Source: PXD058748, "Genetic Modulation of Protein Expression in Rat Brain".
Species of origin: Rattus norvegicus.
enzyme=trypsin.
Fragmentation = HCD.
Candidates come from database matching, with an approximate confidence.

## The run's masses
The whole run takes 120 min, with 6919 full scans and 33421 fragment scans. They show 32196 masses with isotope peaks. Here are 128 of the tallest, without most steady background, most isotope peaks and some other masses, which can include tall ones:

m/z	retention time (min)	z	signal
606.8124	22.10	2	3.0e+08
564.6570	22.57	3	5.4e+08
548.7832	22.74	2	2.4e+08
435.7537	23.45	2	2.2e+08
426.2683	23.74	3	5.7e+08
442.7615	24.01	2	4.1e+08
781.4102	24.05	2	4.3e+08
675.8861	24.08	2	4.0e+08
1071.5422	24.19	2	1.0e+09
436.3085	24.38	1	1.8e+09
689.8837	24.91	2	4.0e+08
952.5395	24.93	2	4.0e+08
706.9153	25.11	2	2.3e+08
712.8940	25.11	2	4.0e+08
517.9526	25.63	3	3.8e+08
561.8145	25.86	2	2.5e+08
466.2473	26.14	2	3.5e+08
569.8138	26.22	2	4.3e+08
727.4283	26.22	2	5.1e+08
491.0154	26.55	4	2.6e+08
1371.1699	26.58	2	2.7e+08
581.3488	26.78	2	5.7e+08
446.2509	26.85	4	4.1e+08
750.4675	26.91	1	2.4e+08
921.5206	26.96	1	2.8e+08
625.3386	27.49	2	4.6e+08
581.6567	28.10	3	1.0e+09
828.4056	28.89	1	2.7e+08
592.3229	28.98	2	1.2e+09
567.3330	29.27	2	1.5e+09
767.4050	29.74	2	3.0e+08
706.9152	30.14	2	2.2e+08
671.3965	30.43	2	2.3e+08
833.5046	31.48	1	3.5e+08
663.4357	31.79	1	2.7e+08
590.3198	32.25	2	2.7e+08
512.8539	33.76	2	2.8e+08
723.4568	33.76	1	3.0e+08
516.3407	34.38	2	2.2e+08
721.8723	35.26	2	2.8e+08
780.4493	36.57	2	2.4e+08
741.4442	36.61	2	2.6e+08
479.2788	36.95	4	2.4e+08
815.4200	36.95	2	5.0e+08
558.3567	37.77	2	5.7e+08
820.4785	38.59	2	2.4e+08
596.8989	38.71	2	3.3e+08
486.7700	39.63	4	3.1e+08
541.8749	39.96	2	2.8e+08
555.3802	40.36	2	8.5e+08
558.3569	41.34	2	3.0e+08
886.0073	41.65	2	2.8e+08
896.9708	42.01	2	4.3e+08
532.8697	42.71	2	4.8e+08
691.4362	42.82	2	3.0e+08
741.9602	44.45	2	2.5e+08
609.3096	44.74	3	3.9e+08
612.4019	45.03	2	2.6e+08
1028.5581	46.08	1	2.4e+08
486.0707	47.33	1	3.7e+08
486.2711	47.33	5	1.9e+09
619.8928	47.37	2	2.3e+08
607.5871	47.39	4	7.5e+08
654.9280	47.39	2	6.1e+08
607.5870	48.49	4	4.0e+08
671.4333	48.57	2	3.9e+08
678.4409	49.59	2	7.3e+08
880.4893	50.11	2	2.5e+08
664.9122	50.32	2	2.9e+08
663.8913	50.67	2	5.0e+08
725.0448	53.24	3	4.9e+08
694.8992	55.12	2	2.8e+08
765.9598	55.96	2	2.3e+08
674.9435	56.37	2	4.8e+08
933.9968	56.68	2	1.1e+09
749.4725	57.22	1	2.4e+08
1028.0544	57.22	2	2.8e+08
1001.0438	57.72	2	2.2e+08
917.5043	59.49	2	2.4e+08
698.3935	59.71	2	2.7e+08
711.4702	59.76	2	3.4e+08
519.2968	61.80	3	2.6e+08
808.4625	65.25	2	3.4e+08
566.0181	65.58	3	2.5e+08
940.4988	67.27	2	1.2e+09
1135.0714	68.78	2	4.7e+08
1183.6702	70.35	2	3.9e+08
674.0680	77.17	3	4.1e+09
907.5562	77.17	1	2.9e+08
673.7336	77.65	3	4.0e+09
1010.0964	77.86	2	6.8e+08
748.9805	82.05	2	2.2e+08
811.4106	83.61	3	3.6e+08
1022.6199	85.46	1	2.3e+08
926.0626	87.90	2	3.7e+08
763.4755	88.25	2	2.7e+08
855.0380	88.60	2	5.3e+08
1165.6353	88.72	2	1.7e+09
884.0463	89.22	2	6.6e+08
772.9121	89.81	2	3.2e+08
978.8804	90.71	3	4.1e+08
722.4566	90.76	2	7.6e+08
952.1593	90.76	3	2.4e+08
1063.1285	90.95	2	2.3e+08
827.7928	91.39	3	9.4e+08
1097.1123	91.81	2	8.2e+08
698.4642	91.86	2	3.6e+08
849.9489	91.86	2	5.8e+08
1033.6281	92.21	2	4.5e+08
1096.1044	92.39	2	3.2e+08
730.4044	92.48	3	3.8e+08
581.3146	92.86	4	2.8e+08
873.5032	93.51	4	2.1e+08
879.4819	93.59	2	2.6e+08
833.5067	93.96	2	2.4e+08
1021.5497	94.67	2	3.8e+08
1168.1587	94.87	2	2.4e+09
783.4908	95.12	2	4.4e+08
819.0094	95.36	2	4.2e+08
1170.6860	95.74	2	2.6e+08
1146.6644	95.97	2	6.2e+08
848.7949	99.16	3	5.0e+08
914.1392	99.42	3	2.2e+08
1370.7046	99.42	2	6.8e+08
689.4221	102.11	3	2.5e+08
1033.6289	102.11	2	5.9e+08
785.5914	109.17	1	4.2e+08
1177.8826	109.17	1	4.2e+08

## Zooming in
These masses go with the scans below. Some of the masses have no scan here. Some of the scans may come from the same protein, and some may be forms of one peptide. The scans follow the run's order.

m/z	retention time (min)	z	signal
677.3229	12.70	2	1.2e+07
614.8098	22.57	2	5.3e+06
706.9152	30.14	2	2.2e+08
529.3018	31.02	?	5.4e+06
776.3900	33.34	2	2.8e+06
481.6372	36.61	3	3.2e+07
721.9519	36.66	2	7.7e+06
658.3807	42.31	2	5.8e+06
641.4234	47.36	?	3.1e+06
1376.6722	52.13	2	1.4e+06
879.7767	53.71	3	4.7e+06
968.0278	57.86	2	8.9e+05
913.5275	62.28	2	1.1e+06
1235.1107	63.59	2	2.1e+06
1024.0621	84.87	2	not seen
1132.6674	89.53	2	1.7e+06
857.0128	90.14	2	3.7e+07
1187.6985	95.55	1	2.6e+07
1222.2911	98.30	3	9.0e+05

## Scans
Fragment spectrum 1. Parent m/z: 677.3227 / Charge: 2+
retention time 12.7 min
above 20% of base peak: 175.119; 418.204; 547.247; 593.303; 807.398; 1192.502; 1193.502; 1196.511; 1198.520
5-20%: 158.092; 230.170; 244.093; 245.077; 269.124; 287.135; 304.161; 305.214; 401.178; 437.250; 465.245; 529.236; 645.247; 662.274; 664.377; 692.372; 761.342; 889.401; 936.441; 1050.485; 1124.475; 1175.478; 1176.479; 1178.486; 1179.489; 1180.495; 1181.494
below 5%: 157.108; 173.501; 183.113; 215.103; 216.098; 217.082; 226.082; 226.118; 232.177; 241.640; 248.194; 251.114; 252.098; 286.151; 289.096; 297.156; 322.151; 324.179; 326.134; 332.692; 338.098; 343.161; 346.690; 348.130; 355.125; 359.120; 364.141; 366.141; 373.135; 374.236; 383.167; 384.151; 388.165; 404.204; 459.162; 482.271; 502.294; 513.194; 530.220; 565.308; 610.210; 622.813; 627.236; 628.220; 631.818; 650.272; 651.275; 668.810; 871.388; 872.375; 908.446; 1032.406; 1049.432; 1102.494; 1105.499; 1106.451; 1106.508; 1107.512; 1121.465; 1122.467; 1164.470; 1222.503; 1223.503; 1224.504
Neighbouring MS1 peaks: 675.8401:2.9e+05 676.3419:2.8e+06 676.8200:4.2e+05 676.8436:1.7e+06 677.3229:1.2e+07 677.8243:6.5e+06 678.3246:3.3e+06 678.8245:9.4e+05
Best candidate: [TMTpro]-C[Carbamidomethyl]QVDENER (prob. 0.99)
Fragment matches: 547.247 [y4] | 175.119 [y1] | 418.204 [y3] | 807.398 [b4] | 593.303 [b2] | 465.245 [b1] | 692.372 [b3] | 401.178 [y3-17] | 529.236 [y4-18] | 662.274 [y5] | 936.441 [b5] | 889.401 [y7] | 304.161 [y2] | 305.214 [cleaved tag] | 158.092 [y1-17] | 761.342 [y6] | 645.247 [y5-17] | 244.093 [int EN] | 287.135 [y2-17] | 664.377 [a3] | 245.077 [int DE] | 437.250 [a1] | 1050.485 [b6] | 565.308 [a2] | 668.810 [p-17(2+)] | 226.082 [int EN-18] | 530.220 [y4-17] | 872.375 [y7-17] | 359.120 [int DEN] | 355.125 [int ENE-18] | 157.108 [y1-18] | 908.446 [a5] | 215.103 [int VD] | 343.161 [int QVD] | 286.151 [y2-18] | 871.388 [y7-18] | 373.135 [int ENE] | 216.098 [int EN-28] | 217.082 [int DE-28]

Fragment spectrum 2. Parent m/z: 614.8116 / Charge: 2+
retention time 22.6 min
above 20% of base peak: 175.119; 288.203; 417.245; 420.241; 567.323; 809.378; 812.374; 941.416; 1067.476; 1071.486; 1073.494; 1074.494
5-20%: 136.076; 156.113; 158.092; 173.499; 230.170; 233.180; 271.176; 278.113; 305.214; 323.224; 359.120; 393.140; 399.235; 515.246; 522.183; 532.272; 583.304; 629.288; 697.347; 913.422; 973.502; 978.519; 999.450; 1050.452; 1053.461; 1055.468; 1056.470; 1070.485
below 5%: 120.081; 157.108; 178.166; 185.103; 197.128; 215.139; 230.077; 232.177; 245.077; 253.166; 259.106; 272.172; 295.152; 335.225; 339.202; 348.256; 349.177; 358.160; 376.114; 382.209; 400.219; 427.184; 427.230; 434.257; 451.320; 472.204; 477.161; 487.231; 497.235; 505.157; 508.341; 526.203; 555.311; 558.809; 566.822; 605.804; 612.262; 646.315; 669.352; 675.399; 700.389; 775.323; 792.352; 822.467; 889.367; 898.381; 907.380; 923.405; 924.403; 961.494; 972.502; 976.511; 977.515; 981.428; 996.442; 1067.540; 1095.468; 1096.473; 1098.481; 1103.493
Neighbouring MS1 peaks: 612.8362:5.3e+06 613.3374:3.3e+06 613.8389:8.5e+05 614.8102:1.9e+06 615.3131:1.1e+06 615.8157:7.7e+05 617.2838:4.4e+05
Best candidate: [TMTpro]-DYNDEIR (prob. 0.99)
Fragment matches: 288.203 [y2] | 809.378 [y6] | 175.119 [y1] | 417.245 [y3] | 812.374 [b4] | 420.241 [b1] | 941.416 [b5] | 158.092 [y1-17] | 271.176 [y2-17] | 136.076 [imm. Y] | 697.347 [b3] | 583.304 [b2] | 532.272 [y4] | 399.235 [y3-18] | 913.422 [a5] | 515.246 [y4-17] | 522.183 [int YNDE] | 359.120 [int NDE] | 393.140 [int YND] | 305.214 [cleaved tag] | 278.113 [int YN] | 629.288 [y5-17] | 245.077 [int DE] | 792.352 [y6-17] | 230.077 [int ND] | 400.219 [y3-17] | 646.315 [y5] | 157.108 [y1-18] | 472.204 [int NDEI] | 669.352 [a3] | 605.804 [p-18(2+)] | 555.311 [a2] | 358.160 [int DEI] | 923.405 [b5-18]

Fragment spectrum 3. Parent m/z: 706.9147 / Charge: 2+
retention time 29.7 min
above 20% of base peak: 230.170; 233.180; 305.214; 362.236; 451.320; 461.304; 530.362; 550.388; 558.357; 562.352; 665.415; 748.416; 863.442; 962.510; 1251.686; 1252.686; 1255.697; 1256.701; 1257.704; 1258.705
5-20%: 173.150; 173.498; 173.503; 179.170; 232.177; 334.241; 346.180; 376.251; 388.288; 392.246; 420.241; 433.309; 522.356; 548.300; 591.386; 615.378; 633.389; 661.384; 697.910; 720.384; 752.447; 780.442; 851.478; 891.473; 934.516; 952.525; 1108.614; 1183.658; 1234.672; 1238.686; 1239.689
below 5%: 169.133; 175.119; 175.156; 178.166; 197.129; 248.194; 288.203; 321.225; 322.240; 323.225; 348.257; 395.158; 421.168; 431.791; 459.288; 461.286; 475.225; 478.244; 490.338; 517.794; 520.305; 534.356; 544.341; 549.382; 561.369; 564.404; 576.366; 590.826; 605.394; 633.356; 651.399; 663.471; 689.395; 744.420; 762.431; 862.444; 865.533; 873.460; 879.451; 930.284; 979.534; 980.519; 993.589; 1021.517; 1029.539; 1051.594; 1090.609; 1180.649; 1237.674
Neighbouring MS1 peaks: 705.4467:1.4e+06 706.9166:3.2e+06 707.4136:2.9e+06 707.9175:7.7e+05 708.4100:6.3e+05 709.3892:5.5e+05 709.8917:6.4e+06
Best candidate: [TMTpro]-DQLTEAK[TMTpro] (prob. 0.85)
Fragment matches: 451.320 [y1] | 305.214 [cleaved tag] | 962.510 [b6] | 633.389 [a3] | 433.309 [y1-18] | 420.241 [b1] | 752.447 [y4] | 697.910 [p-18(2+)] | 661.384 [b3] | 522.356 [y2] | 392.246 [a1] | 548.300 [b2] | 891.473 [b5] | 934.516 [a6] | 762.431 [b4] | 651.399 [y3] | 993.589 [y6] | 520.305 [a2] | 873.460 [b5-18] | 865.533 [y5] | 744.420 [b4-18]

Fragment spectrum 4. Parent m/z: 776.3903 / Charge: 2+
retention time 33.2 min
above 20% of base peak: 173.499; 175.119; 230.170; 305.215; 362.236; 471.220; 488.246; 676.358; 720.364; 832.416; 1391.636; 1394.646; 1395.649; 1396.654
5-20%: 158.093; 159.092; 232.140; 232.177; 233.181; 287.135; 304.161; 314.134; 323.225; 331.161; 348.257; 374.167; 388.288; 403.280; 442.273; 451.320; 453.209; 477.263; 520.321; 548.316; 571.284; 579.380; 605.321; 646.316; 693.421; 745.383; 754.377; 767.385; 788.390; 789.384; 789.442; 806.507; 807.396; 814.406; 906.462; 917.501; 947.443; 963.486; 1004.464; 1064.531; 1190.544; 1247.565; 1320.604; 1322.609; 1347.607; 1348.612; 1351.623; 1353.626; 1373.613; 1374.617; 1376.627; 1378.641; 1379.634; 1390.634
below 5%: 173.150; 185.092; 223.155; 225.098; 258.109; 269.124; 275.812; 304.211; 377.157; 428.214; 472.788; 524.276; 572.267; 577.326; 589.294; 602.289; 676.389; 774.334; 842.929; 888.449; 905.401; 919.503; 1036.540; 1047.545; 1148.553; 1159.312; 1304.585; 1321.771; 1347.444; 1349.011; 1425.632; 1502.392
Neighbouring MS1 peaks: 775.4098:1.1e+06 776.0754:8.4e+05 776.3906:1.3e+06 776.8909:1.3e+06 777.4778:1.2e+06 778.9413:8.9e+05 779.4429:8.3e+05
Best candidate: [TMTpro]-GWGDSVGTPSER (prob. 0.99)
Fragment matches: 832.416 [y8] | 175.119 [y1] | 471.220 [y4-17] | 720.364 [b4] | 362.236 [b1] | 488.246 [y4] | 305.215 [cleaved tag] | 807.396 [b5] | 646.316 [y6] | 963.486 [b7] | 1004.464 [y10] | 906.462 [b6] | 158.093 [y1-17] | 745.383 [y7] | 1190.544 [y11] | 1064.531 [b8] | 548.316 [b2] | 814.406 [y8-18] | 767.385 [p-18(2+)] | 304.161 [y2] | 159.092 [imm. W] | 314.134 [int PSE] | 520.321 [a2] | 374.167 [y3-17] | 287.135 [y2-17] | 947.443 [y9] | 789.384 [b5-18] | 571.284 [y5-18] | 589.294 [y5] | 888.449 [b6-18] | 572.267 [y5-17] | 1036.540 [a8]

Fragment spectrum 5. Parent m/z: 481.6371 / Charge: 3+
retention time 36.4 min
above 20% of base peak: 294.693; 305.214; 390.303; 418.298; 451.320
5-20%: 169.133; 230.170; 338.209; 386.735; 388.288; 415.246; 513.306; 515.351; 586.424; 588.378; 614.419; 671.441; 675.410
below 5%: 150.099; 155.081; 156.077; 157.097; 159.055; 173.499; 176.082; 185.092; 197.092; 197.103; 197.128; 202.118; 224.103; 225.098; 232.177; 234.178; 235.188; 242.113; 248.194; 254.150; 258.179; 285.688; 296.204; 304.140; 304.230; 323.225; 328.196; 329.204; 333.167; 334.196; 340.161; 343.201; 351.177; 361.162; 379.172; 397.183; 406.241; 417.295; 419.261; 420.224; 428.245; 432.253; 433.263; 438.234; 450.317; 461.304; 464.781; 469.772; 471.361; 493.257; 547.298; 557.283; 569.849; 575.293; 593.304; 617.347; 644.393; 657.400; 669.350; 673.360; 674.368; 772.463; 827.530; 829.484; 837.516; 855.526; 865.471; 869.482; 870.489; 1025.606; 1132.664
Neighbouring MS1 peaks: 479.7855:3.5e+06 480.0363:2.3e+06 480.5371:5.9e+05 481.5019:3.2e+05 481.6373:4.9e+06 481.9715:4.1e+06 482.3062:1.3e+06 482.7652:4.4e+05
Best candidate: [TMTpro]-LPVGPSHK[TMTpro] (prob. 0.99)
Fragment matches: 418.298 [b1] | 451.320 [y1] | 294.693 [y2(2+)] | 305.214 [cleaved tag] | 390.303 [a1] | 671.441 [b4] | 415.246 [y5(2+)] | 588.378 [y2] | 614.419 [b3] | 675.410 [y3] | 513.306 [y7(2+)] | 338.209 [y3(2+)] | 386.735 [y4(2+)] | 586.424 [a3] | 169.133 [int PV-28] | 515.351 [b2] | 829.484 [y5] | 254.150 [int PVG] | 155.081 [int GP] | 772.463 [y4] | 329.204 [y3-18(2+)] | 225.098 [int SH] | 379.172 [int GPSH] | 242.113 [int GPS] | 157.097 [int VG] | 855.526 [b6] | 197.128 [int PV] | 1025.606 [y7] | 657.400 [y3-18] | 464.781 [y6(2+)] | 224.103 [int GPS-18] | 438.234 [int PVGPS] | 406.241 [y5-18(2+)] | 575.293 [int PVGPSH] | 185.092 [int PS] | 197.103 [int SH-28] | 837.516 [b6-18] | 827.530 [a6]

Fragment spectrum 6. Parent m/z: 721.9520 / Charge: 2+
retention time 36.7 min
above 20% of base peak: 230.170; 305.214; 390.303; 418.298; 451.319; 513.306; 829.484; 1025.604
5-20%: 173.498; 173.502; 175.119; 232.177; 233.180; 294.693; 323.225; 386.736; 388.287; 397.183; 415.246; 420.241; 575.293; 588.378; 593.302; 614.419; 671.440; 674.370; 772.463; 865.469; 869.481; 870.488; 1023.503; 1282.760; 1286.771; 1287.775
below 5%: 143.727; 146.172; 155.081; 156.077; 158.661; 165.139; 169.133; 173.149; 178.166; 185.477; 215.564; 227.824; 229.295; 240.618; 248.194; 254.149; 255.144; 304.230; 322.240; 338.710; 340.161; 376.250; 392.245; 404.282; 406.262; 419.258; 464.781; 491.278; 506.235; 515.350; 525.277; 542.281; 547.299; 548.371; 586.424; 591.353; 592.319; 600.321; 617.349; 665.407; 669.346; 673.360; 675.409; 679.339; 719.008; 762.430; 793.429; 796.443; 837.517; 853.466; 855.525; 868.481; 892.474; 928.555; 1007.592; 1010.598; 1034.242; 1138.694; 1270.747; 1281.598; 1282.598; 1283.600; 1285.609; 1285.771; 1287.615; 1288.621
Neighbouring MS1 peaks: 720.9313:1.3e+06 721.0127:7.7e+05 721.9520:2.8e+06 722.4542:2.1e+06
Same neutral mass as scan 5, in a different charge state and at about the same time. Shared peaks include scan 5's y3, y4, y4(2+), y5, y5(2+), y6(2+), y7 and y7(2+).
Best candidate: [TMTpro]-LPVGPSHK[TMTpro] (prob. 0.99)
Fragment matches: 418.298 [b1] | 1025.604 [y7] | 390.303 [a1] | 305.214 [cleaved tag] | 451.319 [y1] | 829.484 [y5] | 513.306 [y7(2+)] | 588.378 [y2] | 772.463 [y4] | 415.246 [y5(2+)] | 614.419 [b3] | 575.293 [int PVGPSH] | 671.440 [b4] | 386.736 [y4(2+)] | 586.424 [a3] | 515.350 [b2] | 928.555 [y6] | 675.409 [y3] | 855.525 [b6] | 464.781 [y6(2+)] | 1007.592 [y7-18] | 254.149 [int PVG] | 837.517 [b6-18] | 155.081 [int GP]

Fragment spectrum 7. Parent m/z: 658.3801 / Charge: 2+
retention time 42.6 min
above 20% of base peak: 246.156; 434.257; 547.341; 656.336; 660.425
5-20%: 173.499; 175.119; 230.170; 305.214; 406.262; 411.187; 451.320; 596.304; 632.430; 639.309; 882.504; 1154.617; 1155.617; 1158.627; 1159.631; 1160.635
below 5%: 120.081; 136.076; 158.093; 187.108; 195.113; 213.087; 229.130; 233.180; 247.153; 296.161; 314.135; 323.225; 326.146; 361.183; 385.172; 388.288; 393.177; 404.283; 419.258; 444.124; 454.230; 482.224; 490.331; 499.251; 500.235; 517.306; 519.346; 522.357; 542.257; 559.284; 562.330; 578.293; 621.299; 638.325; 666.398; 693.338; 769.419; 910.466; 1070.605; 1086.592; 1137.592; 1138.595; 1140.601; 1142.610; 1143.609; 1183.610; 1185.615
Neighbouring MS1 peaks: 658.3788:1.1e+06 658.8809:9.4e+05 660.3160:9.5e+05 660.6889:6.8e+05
Best candidate: [TMTpro]-ELLPPTDAR (prob. 0.99)
Fragment matches: 246.156 [y2] | 660.425 [b3] | 547.341 [b2] | 656.336 [y6] | 434.257 [b1] | 175.119 [y1] | 639.309 [y6-17] | 411.187 [int PPTD] | 632.430 [a3] | 882.504 [y8] | 305.214 [cleaved tag] | 406.262 [a1] | 519.346 [a2] | 229.130 [y2-17] | 158.093 [y1-17] | 769.419 [y7] | 482.224 [int PPTDA] | 1070.605 [b7] | 361.183 [y3] | 296.161 [int PPT] | 314.135 [int PTD] | 385.172 [int PTDA] | 559.284 [y5] | 638.325 [y6-18] | 195.113 [int PP] | 542.257 [y5-17]

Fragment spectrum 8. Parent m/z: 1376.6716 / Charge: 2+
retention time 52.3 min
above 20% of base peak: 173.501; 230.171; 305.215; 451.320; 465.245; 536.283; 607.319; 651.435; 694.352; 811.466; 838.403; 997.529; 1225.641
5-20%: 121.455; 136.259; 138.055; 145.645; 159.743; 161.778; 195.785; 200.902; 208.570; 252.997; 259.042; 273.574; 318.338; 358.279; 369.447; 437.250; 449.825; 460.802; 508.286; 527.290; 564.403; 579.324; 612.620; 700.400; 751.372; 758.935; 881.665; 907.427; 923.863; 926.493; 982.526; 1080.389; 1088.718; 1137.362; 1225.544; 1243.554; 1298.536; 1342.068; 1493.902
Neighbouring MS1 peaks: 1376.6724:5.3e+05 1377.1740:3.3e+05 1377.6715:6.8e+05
Best candidate: [TMTpro]-C[Carbamidomethyl]AASGSSSSGSAAAALDADC[Carbamidomethyl]SLK[TMTpro] (prob. 0.99)
Fragment matches: 451.320 [y1] | 465.245 [b1] | 607.319 [b3] | 997.529 [y6] | 536.283 [b2] | 811.466 [y4] | 305.215 [cleaved tag] | 1225.641 [y8] | 651.435 [y3] | 838.403 [b6] | 694.352 [b4] | 564.403 [y2] | 508.286 [a2] | 437.250 [a1] | 1243.554 [b11] | 751.372 [b5] | 926.493 [y5] | 907.427 [b7-18] | 1225.544 [b11-18] | 579.324 [a3]

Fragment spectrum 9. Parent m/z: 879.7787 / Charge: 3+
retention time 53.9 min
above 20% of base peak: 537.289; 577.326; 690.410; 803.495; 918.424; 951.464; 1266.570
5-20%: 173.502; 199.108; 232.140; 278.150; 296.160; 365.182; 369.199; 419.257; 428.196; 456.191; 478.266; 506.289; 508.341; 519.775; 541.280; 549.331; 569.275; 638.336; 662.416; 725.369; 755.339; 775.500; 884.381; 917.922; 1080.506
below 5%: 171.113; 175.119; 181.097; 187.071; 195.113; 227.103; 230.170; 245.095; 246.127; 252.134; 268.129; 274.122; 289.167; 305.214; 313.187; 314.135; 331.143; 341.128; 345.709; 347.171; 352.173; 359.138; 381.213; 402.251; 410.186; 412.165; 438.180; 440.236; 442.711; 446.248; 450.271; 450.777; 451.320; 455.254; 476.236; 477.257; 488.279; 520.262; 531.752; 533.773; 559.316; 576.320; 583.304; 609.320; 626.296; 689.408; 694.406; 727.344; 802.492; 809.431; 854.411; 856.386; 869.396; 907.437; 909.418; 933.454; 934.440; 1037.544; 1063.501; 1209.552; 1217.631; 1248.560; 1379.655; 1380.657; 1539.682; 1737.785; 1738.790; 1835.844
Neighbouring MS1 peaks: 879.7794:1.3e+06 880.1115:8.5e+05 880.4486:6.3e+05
Best candidate: [TMTpro]-NSAILPPTC[Carbamidomethyl]LGEEPESTPAHGR (prob. 0.99)
Fragment matches: 690.410 [b4] | 803.495 [b5] | 577.326 [b3] | 951.464 [y9] | 918.424 [y17(2+)+i] | 537.289 [y5] | 1266.570 [y12] | 917.922 [y17(2+)] | 725.369 [y7] | 662.416 [a4] | 506.289 [b2] | 1080.506 [y10] | 456.191 [int PPTC[Carbamidomethyl]] | 296.160 [int PPT] | 232.140 [y2] | 549.331 [a3] | 419.257 [b1] | 278.150 [int PPT-18] | 775.500 [a5] | 199.108 [int PT] | 569.275 [int PPTC[Carbamidomethyl]L] | 369.199 [y3] | 638.336 [y6] | 854.411 [y8] | 227.103 [int EP] | 1380.657 [y13+i] | 1738.790 [y16+i] | 246.127 [int C[Carbamidomethyl]L-28] | 1379.655 [y13] | 175.119 [y1] | 476.236 [y9(2+)] | 626.296 [int PPTC[Carbamidomethyl]LG] | 359.138 [int PTC[Carbamidomethyl]] | 352.173 [y3-17] | 1737.785 [y16] | 305.214 [cleaved tag] | 934.440 [y9-17] | 909.418 [y17-17(2+)] | 195.113 [int PP] | 520.262 [y5-17] | 341.128 [int PTC[Carbamidomethyl]-18] | 1209.552 [y11] | 331.143 [int C[Carbamidomethyl]LG] | 1539.682 [y14] | 559.316 [b3-18] | 181.097 [int PT-18] | 274.122 [int C[Carbamidomethyl]L] | 1248.560 [y12-18] | 933.454 [y9-18] | 531.752 [y10-18(2+)] | 187.071 [int GE] | 488.279 [b2-18] | 869.396 [y16(2+)] | 171.113 [int LG] | 440.236 [y4] | 314.135 [int PES]

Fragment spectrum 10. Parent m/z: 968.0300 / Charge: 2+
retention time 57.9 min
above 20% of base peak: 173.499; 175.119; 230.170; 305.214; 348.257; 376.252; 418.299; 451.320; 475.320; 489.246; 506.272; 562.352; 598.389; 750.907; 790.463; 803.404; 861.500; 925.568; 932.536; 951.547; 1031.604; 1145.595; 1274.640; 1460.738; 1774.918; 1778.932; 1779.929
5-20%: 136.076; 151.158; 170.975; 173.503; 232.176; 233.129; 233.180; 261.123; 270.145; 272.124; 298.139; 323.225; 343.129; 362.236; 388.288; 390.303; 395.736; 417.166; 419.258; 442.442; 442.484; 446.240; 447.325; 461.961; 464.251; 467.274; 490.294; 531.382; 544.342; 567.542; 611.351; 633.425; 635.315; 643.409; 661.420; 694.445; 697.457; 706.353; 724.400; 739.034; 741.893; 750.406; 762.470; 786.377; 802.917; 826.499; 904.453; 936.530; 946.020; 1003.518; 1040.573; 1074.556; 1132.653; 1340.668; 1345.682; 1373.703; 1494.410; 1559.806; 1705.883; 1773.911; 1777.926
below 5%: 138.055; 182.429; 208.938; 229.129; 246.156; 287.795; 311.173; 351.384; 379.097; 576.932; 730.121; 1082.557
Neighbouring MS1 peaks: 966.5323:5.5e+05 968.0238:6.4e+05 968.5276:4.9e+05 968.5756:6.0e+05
Best candidate: [TMTpro]-AVSVEAAVTPAEPYAR (prob. 0.99)
Fragment matches: 506.272 [y4] | 376.252 [b1] | 475.320 [b2] | 305.214 [cleaved tag] | 348.257 [a1] | 562.352 [b3] | 1145.595 [y11] | 175.119 [y1] | 803.404 [y7] | 1460.738 [y14] | 861.500 [b6] | 790.463 [b5] | 1274.640 [y12] | 489.246 [y4-17] | 932.536 [b7] | 1031.604 [b8] | 1559.806 [y15] | 1074.556 [y10] | 1373.703 [y13] | 661.420 [b4] | 904.453 [y8] | 633.425 [a4] | 786.377 [y7-17] | 1003.518 [y9] | 447.325 [a2] | 643.409 [b4-18] | 261.123 [int PY] | 272.124 [int EAA] | 544.342 [b3-18] | 1132.653 [b9] | 233.129 [int PY-28] | 298.139 [int PAE] | 635.315 [y5] | 762.470 [a5] | 706.353 [y6] | 136.076 [imm. Y] | 270.145 [int TPA] | 229.129 [y2-17] | 246.156 [y2]

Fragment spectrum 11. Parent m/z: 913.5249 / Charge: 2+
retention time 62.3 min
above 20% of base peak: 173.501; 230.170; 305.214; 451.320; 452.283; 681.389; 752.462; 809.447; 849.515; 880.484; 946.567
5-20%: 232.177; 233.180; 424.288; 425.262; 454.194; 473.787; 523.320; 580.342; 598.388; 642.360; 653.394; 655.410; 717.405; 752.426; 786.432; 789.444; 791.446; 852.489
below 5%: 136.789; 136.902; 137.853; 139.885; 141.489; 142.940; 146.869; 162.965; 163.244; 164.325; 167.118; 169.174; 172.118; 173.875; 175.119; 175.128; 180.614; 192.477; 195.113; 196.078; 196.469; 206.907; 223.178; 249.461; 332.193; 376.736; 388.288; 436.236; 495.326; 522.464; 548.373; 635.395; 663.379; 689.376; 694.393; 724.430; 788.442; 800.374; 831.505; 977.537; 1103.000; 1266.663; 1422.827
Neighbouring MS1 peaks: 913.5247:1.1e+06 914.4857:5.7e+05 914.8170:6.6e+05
Best candidate: [TMTpro]-FAGTAGAPPPGFK[TMTpro] (prob. 0.99)
Fragment matches: 946.567 [y6] | 849.515 [y5] | 880.484 [b7] | 809.447 [b6] | 752.462 [y4] | 452.283 [b1] | 451.320 [y1] | 681.389 [b4] | 305.214 [cleaved tag] | 523.320 [b2] | 424.288 [a1] | 752.426 [b5] | 852.489 [a7] | 580.342 [b3] | 598.388 [y2] | 655.410 [y3] | 653.394 [a4] | 473.787 [y6(2+)] | 977.537 [b8] | 195.113 [int PP] | 495.326 [a2] | 663.379 [b4-18] | 167.118 [int PP-28] | 724.430 [a5]

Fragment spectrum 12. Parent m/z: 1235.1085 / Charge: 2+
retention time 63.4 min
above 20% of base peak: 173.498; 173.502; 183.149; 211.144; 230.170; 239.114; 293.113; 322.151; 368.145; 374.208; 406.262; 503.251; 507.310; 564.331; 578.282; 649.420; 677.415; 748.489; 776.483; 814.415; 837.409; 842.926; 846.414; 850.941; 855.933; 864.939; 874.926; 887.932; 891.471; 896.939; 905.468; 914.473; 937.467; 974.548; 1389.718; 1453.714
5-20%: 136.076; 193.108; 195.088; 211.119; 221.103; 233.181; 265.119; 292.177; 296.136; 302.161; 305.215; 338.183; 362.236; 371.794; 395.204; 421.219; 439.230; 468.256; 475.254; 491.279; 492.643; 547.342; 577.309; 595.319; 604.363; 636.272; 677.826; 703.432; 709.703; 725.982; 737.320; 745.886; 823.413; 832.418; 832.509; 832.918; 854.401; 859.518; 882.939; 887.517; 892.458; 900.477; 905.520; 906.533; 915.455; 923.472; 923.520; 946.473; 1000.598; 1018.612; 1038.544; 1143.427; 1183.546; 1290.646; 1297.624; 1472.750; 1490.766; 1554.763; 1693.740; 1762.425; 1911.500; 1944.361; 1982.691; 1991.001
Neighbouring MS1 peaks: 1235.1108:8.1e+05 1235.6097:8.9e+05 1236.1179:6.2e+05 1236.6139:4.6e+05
Best candidate: [TMTpro]-TTGIVM[Oxidation]DSGDGVTHTVPIYEG (prob. 0.99)
Fragment matches: 677.415 [b4] | 776.483 [b5] | 887.932 [b15-18(2+)] | 578.282 [y5] | 406.262 [b1] | 896.939 [b15(2+)] | 368.145 [y3] | 564.331 [b3] | 974.548 [b7-64] | 846.414 [b14(2+)] | 374.208 [int PIY] | 748.489 [a5] | 837.409 [b14-18(2+)] | 507.310 [b2] | 649.420 [a4] | 937.467 [b16-18(2+)] | 1453.714 [b12] | 1389.718 [b12-64] | 503.251 [int PIYE] | 923.520 [b6] | 1038.544 [b7] | 1297.624 [b10] | 1290.646 [b11-64] | 915.455 [y8] | 136.076 [imm. Y] | 1554.763 [b13] | 946.473 [b16(2+)] | 439.230 [int VTHT] | 1490.766 [b13-64] | 305.215 [cleaved tag] | 859.518 [b6-64] | 338.183 [int VTH] | 395.204 [int GVTH] | 1693.740 [y16]

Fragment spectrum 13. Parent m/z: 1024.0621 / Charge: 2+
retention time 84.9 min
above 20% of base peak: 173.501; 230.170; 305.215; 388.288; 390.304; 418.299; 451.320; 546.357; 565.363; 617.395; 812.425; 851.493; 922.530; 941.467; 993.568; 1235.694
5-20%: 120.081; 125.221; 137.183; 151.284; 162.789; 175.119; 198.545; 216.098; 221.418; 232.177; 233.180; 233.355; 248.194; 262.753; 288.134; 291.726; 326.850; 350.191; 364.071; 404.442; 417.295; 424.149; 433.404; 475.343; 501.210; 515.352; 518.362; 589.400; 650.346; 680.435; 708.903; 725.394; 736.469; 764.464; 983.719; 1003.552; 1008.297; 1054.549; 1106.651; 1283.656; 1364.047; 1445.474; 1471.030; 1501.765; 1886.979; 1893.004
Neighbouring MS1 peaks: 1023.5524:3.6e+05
Best candidate: [TMTpro]-LQAFSAAIESC[Carbamidomethyl]NK[TMTpro] (prob. 0.99)
Fragment matches: 305.215 [cleaved tag] | 418.299 [b1] | 451.320 [y1] | 546.357 [b2] | 617.395 [b3] | 993.568 [b7] | 812.425 [y4] | 390.304 [a1] | 941.467 [y5] | 851.493 [b5] | 922.530 [b6] | 1235.694 [b9] | 565.363 [y2] | 764.464 [b4] | 725.394 [y3] | 589.400 [a3] | 1054.549 [y6] | 1106.651 [b8] | 1283.656 [y9] | 736.469 [a4] | 1501.765 [y11] | 518.362 [a2] | 120.081 [imm. F]

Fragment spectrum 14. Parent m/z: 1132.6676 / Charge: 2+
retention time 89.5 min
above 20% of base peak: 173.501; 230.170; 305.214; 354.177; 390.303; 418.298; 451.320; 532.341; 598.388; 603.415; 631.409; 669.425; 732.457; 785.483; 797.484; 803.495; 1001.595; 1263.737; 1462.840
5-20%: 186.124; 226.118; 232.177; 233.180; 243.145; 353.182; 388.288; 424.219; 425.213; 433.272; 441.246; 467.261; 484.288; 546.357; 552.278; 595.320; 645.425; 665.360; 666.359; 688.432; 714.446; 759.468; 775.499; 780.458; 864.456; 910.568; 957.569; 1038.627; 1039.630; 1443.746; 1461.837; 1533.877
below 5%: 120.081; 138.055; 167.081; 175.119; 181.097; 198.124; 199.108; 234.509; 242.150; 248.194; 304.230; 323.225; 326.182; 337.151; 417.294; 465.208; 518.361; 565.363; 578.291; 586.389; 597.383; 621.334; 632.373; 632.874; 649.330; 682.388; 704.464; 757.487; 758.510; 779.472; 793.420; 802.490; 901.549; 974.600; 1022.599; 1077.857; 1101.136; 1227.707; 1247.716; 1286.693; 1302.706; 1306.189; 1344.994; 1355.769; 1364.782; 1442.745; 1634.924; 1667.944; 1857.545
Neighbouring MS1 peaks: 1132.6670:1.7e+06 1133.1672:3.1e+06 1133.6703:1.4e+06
Best candidate: [TMTpro]-LNVTAPTPQQLQAFK[TMTpro] (prob. 0.99)
Fragment matches: 532.341 [b2] | 418.298 [b1] | 451.320 [y1] | 732.457 [b4] | 803.495 [b5] | 631.409 [b3] | 598.388 [y2] | 305.214 [cleaved tag] | 669.425 [y3] | 603.415 [a3] | 390.303 [a1] | 354.177 [int PQQ] | 797.484 [y4] | 1263.737 [y8] | 785.483 [b5-18] | 1001.595 [b7] | 714.446 [b4-18] | 910.568 [y5] | 226.118 [int PQ] | 595.320 [int PQQLQ] | 467.261 [int PQQL] | 1461.837 [y10] | 775.499 [a5] | 666.359 [int PQQLQA] | 424.219 [int PTPQ] | 780.458 [y4-17] | 665.360 [int PTPQQL] | 552.278 [int PTPQQ] | 1038.627 [y6] | 441.246 [int QLQA] | 632.874 [y8(2+)+i] | 704.464 [a4] | 199.108 [int PT] | 181.097 [int PT-18] | 242.150 [int QL] | 120.081 [imm. F] | 198.124 [int PQ-28] | 779.472 [y4-18] | 632.373 [y8(2+)] | 1364.782 [y9]

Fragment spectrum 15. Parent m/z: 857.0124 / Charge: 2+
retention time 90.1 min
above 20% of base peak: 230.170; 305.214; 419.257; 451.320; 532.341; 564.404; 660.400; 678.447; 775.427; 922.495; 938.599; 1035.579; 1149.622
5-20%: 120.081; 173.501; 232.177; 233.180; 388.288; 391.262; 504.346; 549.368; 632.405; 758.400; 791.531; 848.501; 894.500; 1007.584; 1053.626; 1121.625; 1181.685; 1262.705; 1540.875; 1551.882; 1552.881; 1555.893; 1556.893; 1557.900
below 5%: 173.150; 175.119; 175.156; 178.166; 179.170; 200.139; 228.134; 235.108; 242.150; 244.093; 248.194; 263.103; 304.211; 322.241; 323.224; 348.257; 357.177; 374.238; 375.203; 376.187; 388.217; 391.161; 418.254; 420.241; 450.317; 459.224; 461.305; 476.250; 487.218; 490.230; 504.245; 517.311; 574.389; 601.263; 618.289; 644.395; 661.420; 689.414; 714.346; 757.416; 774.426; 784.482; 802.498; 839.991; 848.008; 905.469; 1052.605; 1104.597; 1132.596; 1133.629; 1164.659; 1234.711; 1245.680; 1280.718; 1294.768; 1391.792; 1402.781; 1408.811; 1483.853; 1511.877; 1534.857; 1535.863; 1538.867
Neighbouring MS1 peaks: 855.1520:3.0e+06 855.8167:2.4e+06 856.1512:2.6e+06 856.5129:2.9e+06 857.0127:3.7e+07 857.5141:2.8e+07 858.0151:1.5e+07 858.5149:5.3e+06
Best candidate: [TMTpro]-NQLFDLNLK[TMTpro] (prob. 0.50) / [TMTpro]-NQFLDLNLK[TMTpro] (prob. 0.10)
Fragment matches (top candidate): 451.320 [y1] | 419.257 [b1] | 922.495 [b5] | 678.447 [y3] | 1149.622 [b7] | 1035.579 [b6] | 564.404 [y2] | 305.214 [cleaved tag] | 660.400 [b3] | 791.531 [y4] | 894.500 [a5] | 1262.705 [b8] | 391.262 [a1] | 1053.626 [y6] | 1007.584 [a6] | 848.501 [p-17(2+)] | 632.405 [a3] | 120.081 [imm. F] | 1121.625 [a7] | 1132.596 [b7-17] | 504.245 [int QLFD] | 1294.768 [y8] | 228.134 [int LN] | 200.139 [int LN-28] | 376.187 [int LFD] | 661.420 [y3-17] | 1234.711 [a8] | 263.103 [int FD] | 235.108 [int FD-28] | 490.230 [int FDLN] | 905.469 [b5-17] | 848.008 [p-18(2+)] | 242.150 [int QL] | 1245.680 [b8-17]

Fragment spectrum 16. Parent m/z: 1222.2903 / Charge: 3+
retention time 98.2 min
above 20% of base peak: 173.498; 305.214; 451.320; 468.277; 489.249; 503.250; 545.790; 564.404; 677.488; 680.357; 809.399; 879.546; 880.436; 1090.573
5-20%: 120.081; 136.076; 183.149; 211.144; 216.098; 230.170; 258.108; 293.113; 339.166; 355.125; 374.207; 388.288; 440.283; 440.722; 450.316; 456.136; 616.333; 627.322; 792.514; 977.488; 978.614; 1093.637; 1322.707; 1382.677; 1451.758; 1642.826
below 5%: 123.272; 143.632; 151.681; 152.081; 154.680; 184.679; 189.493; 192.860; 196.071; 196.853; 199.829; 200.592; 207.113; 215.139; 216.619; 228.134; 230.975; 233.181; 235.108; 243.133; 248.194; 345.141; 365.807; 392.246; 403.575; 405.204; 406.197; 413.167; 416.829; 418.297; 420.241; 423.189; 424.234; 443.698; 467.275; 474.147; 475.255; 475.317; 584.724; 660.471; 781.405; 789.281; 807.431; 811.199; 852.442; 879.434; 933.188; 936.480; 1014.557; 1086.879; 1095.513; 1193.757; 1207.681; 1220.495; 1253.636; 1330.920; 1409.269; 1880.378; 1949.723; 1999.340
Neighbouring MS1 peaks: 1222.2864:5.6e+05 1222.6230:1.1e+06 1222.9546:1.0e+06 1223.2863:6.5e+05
Best candidate: [TMTpro]-YPDEAPLYEIFSQENLEDNDVSDILK[TMTpro] (prob. 0.99)
Fragment matches: 880.436 [b5] | 468.277 [b1] | 451.320 [y1] | 564.404 [y2] | 879.546 [y5] | 809.399 [b4] | 503.250 [int PLYE] | 305.214 [cleaved tag] | 1090.573 [b7] | 677.488 [y3] | 680.357 [b3] | 136.076 [imm. Y] | 293.113 [int YE] | 1382.677 [b9] | 183.149 [int PL-28] | 792.514 [y4] | 216.098 [int SQ] | 374.207 [int PLY] | 978.614 [y6] | 1322.707 [y9] | 1093.637 [y7] | 211.144 [int PL] | 977.488 [b6] | 120.081 [imm. F] | 1451.758 [y10] | 1642.826 [b11] | 616.333 [int PLYEI] | 258.108 [int QE] | 781.405 [a4] | 1207.681 [y8] | 1253.636 [b8] | 413.167 [int PDEA] | 235.108 [int FS] | 406.197 [int LYE] | 215.139 [int EI-28] | 852.442 [a5] | 345.141 [int SQE] | 474.147 [int EDND] | 207.113 [int FS-28] | 228.134 [int NL] | 243.133 [int EI]

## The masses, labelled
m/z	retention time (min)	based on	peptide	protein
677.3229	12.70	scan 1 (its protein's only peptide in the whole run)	[TMTpro]-C[Carbamidomethyl]QVDENER	Slc24a2 (rests on one peptide)
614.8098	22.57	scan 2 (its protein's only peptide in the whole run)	[TMTpro]-DYNDEIR	Khdrbs2 (or a close relative) (rests on one peptide)
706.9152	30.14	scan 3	[TMTpro]-DQLTEAK[TMTpro]	Akap9
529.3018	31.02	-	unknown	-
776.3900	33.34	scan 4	[TMTpro]-GWGDSVGTPSER	Abhd12
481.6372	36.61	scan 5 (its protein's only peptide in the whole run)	[TMTpro]-LPVGPSHK[TMTpro]	Ndufa7 (rests on one peptide)
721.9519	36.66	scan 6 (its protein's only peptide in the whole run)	[TMTpro]-LPVGPSHK[TMTpro]	Ndufa7 (rests on one peptide)
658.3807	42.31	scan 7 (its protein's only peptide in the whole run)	[TMTpro]-ELLPPTDAR	Osbpl6 (rests on one peptide)
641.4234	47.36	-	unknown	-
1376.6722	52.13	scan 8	[TMTpro]-C[Carbamidomethyl]AASGSSSSGSAAAALDADC[Carbamidomethyl]SLK[TMTpro]	Abhd12
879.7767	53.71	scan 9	[TMTpro]-NSAILPPTC[Carbamidomethyl]LGEEPESTPAHGR	Ppm1h
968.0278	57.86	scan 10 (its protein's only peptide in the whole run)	[TMTpro]-AVSVEAAVTPAEPYAR	Tmem132a (rests on one peptide)
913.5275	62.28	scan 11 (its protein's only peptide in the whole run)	[TMTpro]-FAGTAGAPPPGFK[TMTpro]	Saraf (rests on one peptide)
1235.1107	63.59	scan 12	[TMTpro]-TTGIVM[Oxidation]DSGDGVTHTVPIYEG	Actb (or a close relative)
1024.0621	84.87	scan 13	[TMTpro]-LQAFSAAIESC[Carbamidomethyl]NK[TMTpro]	Fkbp4
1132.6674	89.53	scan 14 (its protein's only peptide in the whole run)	[TMTpro]-LNVTAPTPQQLQAFK[TMTpro]	Braf (rests on one peptide)
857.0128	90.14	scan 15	[TMTpro]-NQLFDLNLK[TMTpro] (uncertain)	-
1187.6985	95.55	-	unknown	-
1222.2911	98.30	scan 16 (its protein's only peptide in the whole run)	[TMTpro]-YPDEAPLYEIFSQENLEDNDVSDILK[TMTpro]	Rwdd1 (rests on one peptide)

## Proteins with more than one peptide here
- Scans 4 and 8: 2 peptides of Lysophosphatidylserine lipase ABHD12 (Abhd12, Q6AYT7). These scans cover residues 15-37 and 207-218 of its 398 residues.